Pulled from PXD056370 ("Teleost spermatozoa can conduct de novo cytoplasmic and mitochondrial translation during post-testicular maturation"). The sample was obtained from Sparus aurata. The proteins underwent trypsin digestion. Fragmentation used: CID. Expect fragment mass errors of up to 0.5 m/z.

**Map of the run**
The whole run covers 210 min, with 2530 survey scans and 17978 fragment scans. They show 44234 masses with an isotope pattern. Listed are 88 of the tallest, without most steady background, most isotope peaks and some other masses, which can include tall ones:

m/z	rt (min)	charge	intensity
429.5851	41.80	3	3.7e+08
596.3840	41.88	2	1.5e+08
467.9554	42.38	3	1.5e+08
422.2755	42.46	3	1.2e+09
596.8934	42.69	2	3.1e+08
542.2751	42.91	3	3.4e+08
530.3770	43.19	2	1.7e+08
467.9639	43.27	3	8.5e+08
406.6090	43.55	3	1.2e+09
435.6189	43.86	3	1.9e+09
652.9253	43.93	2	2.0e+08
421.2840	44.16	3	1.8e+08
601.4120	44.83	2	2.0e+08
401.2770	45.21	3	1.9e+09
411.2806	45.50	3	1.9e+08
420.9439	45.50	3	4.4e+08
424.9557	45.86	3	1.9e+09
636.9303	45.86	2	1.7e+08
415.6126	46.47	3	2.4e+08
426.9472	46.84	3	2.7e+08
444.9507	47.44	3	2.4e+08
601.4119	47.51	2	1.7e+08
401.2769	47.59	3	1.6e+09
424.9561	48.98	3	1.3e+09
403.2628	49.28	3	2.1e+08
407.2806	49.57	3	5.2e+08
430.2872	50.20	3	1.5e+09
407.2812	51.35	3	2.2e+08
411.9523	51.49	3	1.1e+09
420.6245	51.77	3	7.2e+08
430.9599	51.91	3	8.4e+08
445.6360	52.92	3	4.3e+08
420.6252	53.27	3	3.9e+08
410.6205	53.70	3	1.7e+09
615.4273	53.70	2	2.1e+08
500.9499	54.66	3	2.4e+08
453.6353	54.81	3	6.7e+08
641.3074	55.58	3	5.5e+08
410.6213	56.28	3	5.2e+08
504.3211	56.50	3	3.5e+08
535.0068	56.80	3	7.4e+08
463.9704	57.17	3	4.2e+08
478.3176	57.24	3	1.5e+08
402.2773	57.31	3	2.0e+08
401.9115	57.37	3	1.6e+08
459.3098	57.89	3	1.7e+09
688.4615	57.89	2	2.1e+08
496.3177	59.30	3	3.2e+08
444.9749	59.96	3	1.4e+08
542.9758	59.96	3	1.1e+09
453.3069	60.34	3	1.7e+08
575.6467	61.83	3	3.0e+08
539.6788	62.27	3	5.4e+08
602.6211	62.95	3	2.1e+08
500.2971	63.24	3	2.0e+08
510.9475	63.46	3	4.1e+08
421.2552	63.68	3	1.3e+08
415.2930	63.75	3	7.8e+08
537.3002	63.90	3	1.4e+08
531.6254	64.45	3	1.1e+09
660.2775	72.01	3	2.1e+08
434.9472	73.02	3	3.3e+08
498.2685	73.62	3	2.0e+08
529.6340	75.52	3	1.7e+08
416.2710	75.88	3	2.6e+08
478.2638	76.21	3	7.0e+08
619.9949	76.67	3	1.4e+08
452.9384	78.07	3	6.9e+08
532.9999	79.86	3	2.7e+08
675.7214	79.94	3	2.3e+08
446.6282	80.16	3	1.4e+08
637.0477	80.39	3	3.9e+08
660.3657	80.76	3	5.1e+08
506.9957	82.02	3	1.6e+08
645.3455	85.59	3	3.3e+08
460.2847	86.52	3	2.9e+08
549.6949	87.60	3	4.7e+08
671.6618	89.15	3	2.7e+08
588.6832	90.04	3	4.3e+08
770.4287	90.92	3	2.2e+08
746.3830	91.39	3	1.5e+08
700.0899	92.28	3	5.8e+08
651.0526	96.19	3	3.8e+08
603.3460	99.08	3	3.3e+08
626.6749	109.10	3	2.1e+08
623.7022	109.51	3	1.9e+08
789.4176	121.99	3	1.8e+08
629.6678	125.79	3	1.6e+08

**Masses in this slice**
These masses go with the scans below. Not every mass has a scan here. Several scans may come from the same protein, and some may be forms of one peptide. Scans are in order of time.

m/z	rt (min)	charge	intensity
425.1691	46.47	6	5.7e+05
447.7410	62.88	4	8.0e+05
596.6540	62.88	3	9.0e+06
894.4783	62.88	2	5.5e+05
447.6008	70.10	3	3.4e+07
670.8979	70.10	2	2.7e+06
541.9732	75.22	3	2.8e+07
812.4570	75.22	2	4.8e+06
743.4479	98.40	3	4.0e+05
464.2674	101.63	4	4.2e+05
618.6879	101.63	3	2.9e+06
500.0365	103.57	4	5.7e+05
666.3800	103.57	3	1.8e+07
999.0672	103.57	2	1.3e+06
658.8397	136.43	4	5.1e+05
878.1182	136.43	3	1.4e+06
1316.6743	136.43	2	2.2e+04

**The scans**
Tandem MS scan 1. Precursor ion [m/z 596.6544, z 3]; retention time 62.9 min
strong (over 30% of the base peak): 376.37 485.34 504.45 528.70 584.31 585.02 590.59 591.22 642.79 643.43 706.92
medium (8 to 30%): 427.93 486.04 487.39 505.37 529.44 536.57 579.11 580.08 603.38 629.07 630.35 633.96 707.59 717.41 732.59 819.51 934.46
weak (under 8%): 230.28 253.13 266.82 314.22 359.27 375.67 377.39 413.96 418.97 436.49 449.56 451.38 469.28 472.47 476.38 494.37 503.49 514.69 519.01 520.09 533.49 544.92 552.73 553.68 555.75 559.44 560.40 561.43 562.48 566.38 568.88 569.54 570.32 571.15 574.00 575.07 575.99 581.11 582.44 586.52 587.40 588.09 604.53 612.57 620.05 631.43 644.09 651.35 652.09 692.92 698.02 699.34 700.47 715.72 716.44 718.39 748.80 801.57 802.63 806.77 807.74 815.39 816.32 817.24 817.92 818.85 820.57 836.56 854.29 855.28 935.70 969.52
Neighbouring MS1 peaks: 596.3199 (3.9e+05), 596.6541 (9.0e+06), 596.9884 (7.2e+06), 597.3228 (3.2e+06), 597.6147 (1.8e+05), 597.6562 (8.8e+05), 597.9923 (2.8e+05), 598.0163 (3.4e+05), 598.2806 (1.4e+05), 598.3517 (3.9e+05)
Fragment ions:
y1	376.37
y2	504.45
y3	603.38
y4	732.59
y5	819.51
y6	934.46
y7(2+)	536.57
b2	472.47
b4	630.35
b5	717.41
b6(2+)	427.93
b7(2+)	485.34
b8(2+)	528.70
b10(2+)	642.79
b11(2+)	706.92
y2-NH3	487.39
b9-H2O(2+)	584.31
b10-H2O(2+)	633.96
y1 13C	377.39
y2 13C	505.37
b4 13C	631.43
b5 13C	718.39
y5 13C	820.57
ID: [TMT6plex]-ELSASHDSEVQK[TMT6plex]
ID confidence: 0.99
Protein: Mitochondria-eating protein (SPATA18, A0A671YB77)

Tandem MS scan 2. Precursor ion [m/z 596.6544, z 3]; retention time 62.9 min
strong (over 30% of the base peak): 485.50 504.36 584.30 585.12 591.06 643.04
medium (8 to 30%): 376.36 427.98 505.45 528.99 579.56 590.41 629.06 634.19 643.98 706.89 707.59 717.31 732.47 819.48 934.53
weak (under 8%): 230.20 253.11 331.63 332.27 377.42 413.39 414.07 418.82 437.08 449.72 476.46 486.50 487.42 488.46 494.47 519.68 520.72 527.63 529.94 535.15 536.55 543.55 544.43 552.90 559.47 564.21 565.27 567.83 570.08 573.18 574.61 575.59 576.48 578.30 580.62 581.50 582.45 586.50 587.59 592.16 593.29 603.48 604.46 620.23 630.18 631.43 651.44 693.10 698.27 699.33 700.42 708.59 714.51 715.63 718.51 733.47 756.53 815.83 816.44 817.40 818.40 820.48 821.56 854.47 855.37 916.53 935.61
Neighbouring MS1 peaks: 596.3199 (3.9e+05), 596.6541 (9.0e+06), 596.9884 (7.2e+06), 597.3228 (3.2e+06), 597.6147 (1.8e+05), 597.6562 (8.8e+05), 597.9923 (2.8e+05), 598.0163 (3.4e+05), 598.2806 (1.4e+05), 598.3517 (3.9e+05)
Same precursor as scan 1 and at about the same time. Recurring here: scan 1's b10(2+), y1, y2, y3, y4, y5, y6 and y7(2+).
Fragment ions:
y1	376.36
y2	504.36
y3	603.48
y4	732.47
y5	819.48
y6	934.53
y7(2+)	536.55
b5	717.31
b6	854.47
b6(2+)	427.98
b7(2+)	485.50
b8(2+)	528.99
b10(2+)	643.04
b9-H2O(2+)	584.30
p-H2O(3+)	591.06
y1 13C	377.42
y2 13C	505.45
y3 13C	604.46
b5 13C	718.51
y4 13C	733.47
y5 13C	820.48
b6 13C	855.37
y6 13C	935.61
ID: [TMT6plex]-ELSASHDSEVQK[TMT6plex]
ID confidence: 0.99
Protein: Mitochondria-eating protein (SPATA18, A0A671YB77)

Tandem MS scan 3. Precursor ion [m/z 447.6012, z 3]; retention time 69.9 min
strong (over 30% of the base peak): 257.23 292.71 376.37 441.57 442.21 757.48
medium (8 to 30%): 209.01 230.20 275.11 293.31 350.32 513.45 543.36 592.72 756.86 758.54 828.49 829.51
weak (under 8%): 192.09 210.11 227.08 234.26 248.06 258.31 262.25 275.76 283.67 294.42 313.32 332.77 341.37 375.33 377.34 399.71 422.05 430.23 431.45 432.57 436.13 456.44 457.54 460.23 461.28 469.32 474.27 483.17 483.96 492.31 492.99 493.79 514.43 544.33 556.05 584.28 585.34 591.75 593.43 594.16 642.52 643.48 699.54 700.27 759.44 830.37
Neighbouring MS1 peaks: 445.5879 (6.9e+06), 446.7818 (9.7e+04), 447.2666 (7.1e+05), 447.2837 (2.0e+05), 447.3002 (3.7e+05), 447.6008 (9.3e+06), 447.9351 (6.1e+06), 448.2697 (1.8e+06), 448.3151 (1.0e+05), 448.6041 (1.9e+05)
Fragment ions:
y1	376.37
y2	513.45
y2(2+)	257.23
y3	584.28
y3(2+)	292.71
y4	699.54
y4(2+)	350.32
y6(2+)	456.44
b2	430.23
b3	543.36
b4	642.52
b5	757.48
b6	828.49
p-H2O(3+)	441.57
y1 13C	377.34
y2 13C	514.43
b3 13C	544.33
y3 13C	585.34
b4 13C	643.48
b5 13C	758.54
b6 13C	829.51
ID: [TMT6plex]-AELVDAHK[TMT6plex]
ID confidence: 0.99
Protein: Mitochondria-eating protein (SPATA18, A0A671YB77)

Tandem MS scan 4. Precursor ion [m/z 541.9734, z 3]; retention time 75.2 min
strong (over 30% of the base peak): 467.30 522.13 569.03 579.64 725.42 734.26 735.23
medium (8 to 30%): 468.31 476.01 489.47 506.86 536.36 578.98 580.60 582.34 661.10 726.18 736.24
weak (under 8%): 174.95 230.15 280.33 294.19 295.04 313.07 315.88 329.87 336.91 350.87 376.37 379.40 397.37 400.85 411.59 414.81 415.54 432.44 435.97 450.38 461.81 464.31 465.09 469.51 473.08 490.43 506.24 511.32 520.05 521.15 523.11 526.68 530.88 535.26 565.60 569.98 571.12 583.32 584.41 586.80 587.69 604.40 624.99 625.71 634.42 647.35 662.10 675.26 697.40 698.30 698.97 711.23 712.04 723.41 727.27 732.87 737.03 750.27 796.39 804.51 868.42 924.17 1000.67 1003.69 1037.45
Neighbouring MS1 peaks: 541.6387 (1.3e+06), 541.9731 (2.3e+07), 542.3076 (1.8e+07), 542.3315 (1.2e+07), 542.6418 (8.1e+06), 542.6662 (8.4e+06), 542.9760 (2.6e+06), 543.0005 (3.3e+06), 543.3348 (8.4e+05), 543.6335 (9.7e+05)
Fragment ions:
y3	467.30
y4	582.34
y5	697.40
b2(2+)	350.87
b3(2+)	379.40
b4(2+)	414.81
b5(2+)	464.31
b6(2+)	522.13
b7(2+)	579.64
b8(2+)	661.10
b9(2+)	725.42
p-H2O(3+)	536.36
y3 13C	468.31
y4 13C	583.32
ID: [TMT6plex]-K[TMT6plex]LGAVDDYER
ID confidence: 0.99
Protein: Mitochondria-eating protein (SPATA18, A0A671YB77)

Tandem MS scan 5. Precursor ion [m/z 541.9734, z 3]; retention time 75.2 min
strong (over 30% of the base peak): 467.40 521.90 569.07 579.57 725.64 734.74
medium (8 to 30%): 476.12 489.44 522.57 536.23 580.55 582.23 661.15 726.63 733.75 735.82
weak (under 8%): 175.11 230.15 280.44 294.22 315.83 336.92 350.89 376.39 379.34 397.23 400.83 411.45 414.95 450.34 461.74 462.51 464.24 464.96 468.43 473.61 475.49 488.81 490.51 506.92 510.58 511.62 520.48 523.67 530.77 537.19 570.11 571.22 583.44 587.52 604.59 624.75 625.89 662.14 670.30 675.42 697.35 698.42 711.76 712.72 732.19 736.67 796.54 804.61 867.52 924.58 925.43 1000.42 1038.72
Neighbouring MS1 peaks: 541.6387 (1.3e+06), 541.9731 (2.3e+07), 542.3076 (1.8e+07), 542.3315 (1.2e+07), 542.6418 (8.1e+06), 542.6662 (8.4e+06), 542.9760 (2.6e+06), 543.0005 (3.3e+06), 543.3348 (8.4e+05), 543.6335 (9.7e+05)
Same precursor as scan 4 and at about the same time. Shared peaks include that scan's b5(2+), b6(2+), b7(2+), b8(2+), b9(2+), y3, y4 and y5.
Fragment ions:
y1	175.11
y3	467.40
y4	582.23
y5	697.35
y6	796.54
b1(2+)	294.22
b2(2+)	350.89
b3(2+)	379.34
b4(2+)	414.95
b5(2+)	464.24
b6(2+)	521.90
b7(2+)	579.57
b8(2+)	661.15
b9(2+)	725.64
p-H2O(3+)	536.23
y3 13C	468.43
ID: [TMT6plex]-K[TMT6plex]LGAVDDYER
ID confidence: 0.99
Protein: Mitochondria-eating protein (SPATA18, A0A671YB77)

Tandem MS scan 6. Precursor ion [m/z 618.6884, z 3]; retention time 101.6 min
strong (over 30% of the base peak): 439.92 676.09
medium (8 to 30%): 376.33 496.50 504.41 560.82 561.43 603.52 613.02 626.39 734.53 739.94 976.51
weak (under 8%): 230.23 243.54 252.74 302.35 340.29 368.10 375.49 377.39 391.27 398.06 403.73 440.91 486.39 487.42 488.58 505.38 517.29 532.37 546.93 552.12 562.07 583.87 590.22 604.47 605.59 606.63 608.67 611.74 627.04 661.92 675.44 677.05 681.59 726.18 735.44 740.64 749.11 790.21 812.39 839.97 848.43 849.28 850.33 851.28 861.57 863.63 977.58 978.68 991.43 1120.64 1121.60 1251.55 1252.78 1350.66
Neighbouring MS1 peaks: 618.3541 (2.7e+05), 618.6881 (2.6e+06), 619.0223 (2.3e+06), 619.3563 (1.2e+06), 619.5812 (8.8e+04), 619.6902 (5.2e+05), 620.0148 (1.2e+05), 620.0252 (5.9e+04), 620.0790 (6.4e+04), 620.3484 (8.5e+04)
Fragment ions:
y1	376.33
y2	504.41
y3	603.52
y4	734.53
y5	863.63
y6	976.51
b5(2+)	439.92
b6	991.43
b6(2+)	496.50
b7	1120.64
b7(2+)	560.82
b8	1251.55
b8(2+)	626.39
b9(2+)	676.09
b10(2+)	739.94
y2-H2O	486.39
p-H2O(3+)	613.02
y1 13C	377.39
y2 13C	505.38
y3 13C	604.47
y4 13C	735.44
y6 13C	977.58
b7 13C	1121.60
ID: [TMT6plex]-RYITDLEMVQK[TMT6plex]
ID confidence: 0.99
Protein: Mitochondria-eating protein (SPATA18, A0A671YB77)

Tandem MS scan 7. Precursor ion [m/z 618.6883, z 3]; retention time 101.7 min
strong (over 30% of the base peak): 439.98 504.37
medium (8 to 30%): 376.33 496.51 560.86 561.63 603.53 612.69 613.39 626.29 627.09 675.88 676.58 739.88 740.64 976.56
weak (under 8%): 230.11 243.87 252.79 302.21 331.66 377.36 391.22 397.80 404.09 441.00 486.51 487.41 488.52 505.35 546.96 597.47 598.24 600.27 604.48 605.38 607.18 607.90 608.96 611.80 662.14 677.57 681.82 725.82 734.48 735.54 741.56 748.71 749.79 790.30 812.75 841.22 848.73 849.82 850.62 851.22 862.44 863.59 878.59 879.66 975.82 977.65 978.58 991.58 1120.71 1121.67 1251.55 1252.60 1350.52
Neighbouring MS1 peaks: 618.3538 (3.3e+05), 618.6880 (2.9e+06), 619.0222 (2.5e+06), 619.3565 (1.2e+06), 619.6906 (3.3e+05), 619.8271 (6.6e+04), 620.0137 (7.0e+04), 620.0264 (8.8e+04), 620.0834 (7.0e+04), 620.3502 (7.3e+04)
Same precursor as scan 6 and at about the same time. Shared peaks include scan 6's b9(2+), b10(2+), y1, y2, y3, y4, y5 and y6.
Fragment ions:
y1	376.33
y2	504.37
y3	603.53
y4	734.48
y5	863.59
y6	976.56
b5(2+)	439.98
b6	991.58
b6(2+)	496.51
b7	1120.71
b7(2+)	560.86
b8	1251.55
b8(2+)	626.29
b9(2+)	675.88
b10(2+)	739.88
p-H2O(3+)	612.69
y1 13C	377.36
y2 13C	505.35
y3 13C	604.48
y6 13C	977.65
b7 13C	1121.67
b8 13C	1252.60
ID: [TMT6plex]-RYITDLEMVQK[TMT6plex]
ID confidence: 0.99
Protein: Mitochondria-eating protein (SPATA18, A0A671YB77)

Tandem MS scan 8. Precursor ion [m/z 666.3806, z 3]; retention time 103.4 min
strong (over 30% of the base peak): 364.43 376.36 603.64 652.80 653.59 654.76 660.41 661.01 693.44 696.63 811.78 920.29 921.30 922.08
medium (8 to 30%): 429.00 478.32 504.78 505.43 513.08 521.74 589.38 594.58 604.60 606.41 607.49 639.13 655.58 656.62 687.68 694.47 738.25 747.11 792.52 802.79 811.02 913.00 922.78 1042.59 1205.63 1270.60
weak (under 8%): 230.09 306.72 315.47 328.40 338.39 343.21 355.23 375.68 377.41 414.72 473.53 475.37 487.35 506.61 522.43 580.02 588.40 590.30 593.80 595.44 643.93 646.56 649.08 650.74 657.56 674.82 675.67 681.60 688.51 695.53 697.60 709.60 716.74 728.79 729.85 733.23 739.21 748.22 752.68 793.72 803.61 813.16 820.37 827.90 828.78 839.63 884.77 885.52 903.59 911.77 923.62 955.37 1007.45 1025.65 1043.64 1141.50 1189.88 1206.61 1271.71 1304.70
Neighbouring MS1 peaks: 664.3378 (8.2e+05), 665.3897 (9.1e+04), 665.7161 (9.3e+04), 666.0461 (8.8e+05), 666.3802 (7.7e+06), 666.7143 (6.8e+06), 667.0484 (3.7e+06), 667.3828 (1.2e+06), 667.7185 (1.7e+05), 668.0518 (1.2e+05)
Fragment ions:
y1	376.36
y2	505.43
y3	606.41
y4	693.44
y5	792.52
y9	1270.60
b1	343.21
b3(2+)	306.72
b4(2+)	364.43
b5(2+)	429.00
b8	1205.63
b8(2+)	603.64
b9	1304.70
b9(2+)	652.80
b10(2+)	696.63
b11(2+)	747.11
b12(2+)	811.78
y2-H2O	487.35
y3-H2O	588.40
y3-NH3	589.38
b10-H2O(2+)	687.68
y6(2+) or b6(2+)	478.32
b7-H2O(2+) or y7-H2O(2+)	513.08
y7(2+) or b7(2+)	521.74
b8-H2O(2+) or b3-H2O	594.58
y7 or b7	1042.59
p-H2O(3+)	660.41
y1 13C	377.41
y2 13C	506.61
y3-NH3 13C	590.30
y3 13C	607.49
y4 13C	694.47
y5 13C	793.72
b8 13C	1206.61
y9 13C	1271.71
ID: [TMT6plex]-LLRDEVSYVSTEK[TMT6plex]
ID confidence: 0.99
Protein: Mitochondria-eating protein (SPATA18, A0A671YB77)

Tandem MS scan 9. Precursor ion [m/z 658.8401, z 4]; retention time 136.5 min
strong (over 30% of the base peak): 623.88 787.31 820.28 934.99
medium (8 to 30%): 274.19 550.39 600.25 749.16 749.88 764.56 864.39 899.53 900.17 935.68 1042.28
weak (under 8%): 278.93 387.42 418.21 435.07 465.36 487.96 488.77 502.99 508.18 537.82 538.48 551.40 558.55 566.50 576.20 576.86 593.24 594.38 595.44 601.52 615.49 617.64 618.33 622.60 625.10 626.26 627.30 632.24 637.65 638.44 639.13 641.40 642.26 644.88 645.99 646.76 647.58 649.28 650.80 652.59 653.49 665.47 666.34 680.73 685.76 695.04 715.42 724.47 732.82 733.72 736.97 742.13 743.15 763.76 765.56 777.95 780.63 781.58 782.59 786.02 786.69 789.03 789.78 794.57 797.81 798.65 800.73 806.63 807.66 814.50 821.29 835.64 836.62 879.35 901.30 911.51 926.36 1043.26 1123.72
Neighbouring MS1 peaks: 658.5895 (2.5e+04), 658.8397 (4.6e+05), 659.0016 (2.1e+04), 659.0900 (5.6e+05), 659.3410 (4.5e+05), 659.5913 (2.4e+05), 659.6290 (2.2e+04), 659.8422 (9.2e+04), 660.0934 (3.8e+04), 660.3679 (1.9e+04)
Fragment ions:
y2	274.19
y3	387.42
y4	550.39
y6	764.56
y7	835.64
b12(2+)	742.13
b13(2+)	806.63
b14(2+)	864.39
b15(2+)	899.53
b16(2+)	934.99
b18(2+)	1042.28
b19(2+)	1123.72
y4 13C	551.40
y6 13C	765.56
y7 13C	836.62
ID: [TMT6plex]-TLSPSHFGPESLEDAAVDYIVR
ID confidence: 0.98
Protein: Mitochondria-eating protein (SPATA18, A0A671YB77)

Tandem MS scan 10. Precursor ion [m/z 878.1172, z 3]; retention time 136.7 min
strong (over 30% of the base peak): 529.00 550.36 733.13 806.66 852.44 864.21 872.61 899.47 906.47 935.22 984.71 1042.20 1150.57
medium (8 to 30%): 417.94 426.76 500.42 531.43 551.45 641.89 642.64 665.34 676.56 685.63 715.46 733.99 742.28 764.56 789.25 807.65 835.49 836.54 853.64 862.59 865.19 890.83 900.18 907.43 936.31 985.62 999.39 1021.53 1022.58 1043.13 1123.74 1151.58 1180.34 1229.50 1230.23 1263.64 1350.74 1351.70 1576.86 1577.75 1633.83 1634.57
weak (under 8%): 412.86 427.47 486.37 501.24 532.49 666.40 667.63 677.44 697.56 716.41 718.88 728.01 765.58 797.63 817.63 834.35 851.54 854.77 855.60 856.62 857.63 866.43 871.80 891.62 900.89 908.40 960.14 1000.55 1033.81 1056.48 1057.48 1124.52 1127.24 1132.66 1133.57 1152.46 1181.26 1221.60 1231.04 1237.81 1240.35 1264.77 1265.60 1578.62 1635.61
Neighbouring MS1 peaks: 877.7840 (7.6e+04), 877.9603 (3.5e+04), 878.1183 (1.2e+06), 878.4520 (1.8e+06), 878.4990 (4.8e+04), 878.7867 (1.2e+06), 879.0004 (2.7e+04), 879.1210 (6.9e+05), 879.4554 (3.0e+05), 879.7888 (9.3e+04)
Same neutral mass as scan 9, in a different charge state and at about the same time. Recurring here: scan 9's b14(2+), b15(2+), b16(2+), b18(2+), b19(2+), y4, y6 and y7.
Fragment ions:
y4	550.36
y5	665.34
y6	764.56
y7	835.49
y8	906.47
y9	1021.53
y10	1150.57
y11	1263.64
y12	1350.74
y14	1576.86
y14(2+)	789.25
y15	1633.83
b3	531.43
b5	715.46
b6	852.44
b6(2+)	426.76
b7(2+)	500.42
b8	1056.48
b8(2+)	529.00
b10(2+)	641.89
b11(2+)	685.63
b12(2+)	742.28
b13(2+)	806.66
b14(2+)	864.21
b15(2+)	899.47
b16(2+)	935.22
b17(2+)	984.71
b18(2+)	1042.20
b19(2+)	1123.74
b20(2+)	1180.34
b21(2+)	1229.50
y10-NH3	1133.57
b12-H2O(2+)	733.13
b3 13C	532.49
y4 13C	551.45
y5 13C	666.40
b5 13C	716.41
y6 13C	765.58
y7 13C	836.54
y8 13C	907.43
y9 13C	1022.58
y11 13C	1264.77
y14 13C	1577.75
ID: [TMT6plex]-TLSPSHFGPESLEDAAVDYIVR
ID confidence: 0.99
Protein: Mitochondria-eating protein (SPATA18, A0A671YB77)

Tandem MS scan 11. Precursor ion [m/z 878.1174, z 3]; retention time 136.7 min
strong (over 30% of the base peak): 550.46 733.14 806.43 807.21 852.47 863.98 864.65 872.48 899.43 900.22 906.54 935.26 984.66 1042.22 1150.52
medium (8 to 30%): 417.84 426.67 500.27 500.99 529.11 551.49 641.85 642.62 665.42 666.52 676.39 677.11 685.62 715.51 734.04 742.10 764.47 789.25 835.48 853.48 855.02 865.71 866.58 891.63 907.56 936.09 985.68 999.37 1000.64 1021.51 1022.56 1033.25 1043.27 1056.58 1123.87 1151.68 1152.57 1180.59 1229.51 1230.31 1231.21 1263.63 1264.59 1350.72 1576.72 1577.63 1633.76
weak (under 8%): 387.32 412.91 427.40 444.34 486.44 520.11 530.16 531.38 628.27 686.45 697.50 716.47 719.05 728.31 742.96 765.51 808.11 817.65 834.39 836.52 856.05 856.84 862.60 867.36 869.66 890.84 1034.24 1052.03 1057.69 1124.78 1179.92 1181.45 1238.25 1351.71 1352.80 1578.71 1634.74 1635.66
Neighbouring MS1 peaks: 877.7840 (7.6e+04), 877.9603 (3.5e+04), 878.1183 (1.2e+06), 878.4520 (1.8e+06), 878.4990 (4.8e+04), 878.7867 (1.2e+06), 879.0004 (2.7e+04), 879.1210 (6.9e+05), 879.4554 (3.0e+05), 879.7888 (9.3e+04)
Same precursor as scan 10 and at about the same time. Shared peaks include that scan's y8, y9, y10, y11, y12, y14, y14(2+) and y15.
Fragment ions:
y3	387.32
y4	550.46
y5	665.42
y6	764.47
y7	835.48
y8	906.54
y9	1021.51
y10	1150.52
y11	1263.63
y12	1350.72
y14	1576.72
y14(2+)	789.25
y15	1633.76
b2	444.34
b3	531.38
b4	628.27
b5	715.51
b6	852.47
b6(2+)	426.67
b7(2+)	500.27
b8	1056.58
b8(2+)	529.11
b10(2+)	641.85
b11(2+)	685.62
b12(2+)	742.10
b13(2+)	806.43
b14(2+)	863.98
b15(2+)	899.43
b16(2+)	935.26
b17(2+)	984.66
b18(2+)	1042.22
b19(2+)	1123.87
b21(2+)	1229.51
b5-H2O	697.50
b12-H2O(2+)	733.14
b14-H2O(2+)	855.02
b18-H2O(2+)	1033.25
p-H2O(3+)	872.48
y4 13C	551.49
y5 13C	666.52
b5 13C	716.47
y6 13C	765.51
y7 13C	836.52
b6 13C	853.48
y8 13C	907.56
y9 13C	1022.56
b8 13C	1057.69
y11 13C	1264.59
y14 13C	1577.63
y15 13C	1634.74
ID: [TMT6plex]-TLSPSHFGPESLEDAAVDYIVR
ID confidence: 0.99
Protein: Mitochondria-eating protein (SPATA18, A0A671YB77)

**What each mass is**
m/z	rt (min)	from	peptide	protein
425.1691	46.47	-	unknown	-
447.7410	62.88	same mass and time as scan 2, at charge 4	[TMT6plex]-ELSASHDSEVQK[TMT6plex]	SPATA18
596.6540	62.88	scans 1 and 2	[TMT6plex]-ELSASHDSEVQK[TMT6plex]	SPATA18
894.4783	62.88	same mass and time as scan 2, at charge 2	[TMT6plex]-ELSASHDSEVQK[TMT6plex]	SPATA18
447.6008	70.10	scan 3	[TMT6plex]-AELVDAHK[TMT6plex]	SPATA18
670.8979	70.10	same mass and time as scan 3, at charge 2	[TMT6plex]-AELVDAHK[TMT6plex]	SPATA18
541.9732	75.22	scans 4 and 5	[TMT6plex]-K[TMT6plex]LGAVDDYER	SPATA18
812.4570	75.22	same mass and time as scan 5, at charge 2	[TMT6plex]-K[TMT6plex]LGAVDDYER	SPATA18
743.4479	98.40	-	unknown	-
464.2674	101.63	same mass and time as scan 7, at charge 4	[TMT6plex]-RYITDLEMVQK[TMT6plex]	SPATA18
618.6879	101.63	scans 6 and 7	[TMT6plex]-RYITDLEMVQK[TMT6plex]	SPATA18
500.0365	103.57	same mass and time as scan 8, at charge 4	[TMT6plex]-LLRDEVSYVSTEK[TMT6plex]	SPATA18
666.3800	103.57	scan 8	[TMT6plex]-LLRDEVSYVSTEK[TMT6plex]	SPATA18
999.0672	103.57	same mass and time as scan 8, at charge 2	[TMT6plex]-LLRDEVSYVSTEK[TMT6plex]	SPATA18
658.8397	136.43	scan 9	[TMT6plex]-TLSPSHFGPESLEDAAVDYIVR	SPATA18
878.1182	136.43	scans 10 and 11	[TMT6plex]-TLSPSHFGPESLEDAAVDYIVR	SPATA18
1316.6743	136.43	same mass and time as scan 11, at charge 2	[TMT6plex]-TLSPSHFGPESLEDAAVDYIVR	SPATA18

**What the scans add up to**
- Scans 1, 2, 3, 4, 5, 6, 7, 8, 9, 10 and 11: 6 peptides of Mitochondria-eating protein (SPATA18, A0A671YB77). These scans cover residues 114-125, 142-149, 189-198, 202-214, 280-290 and 317-338 of its 491 residues.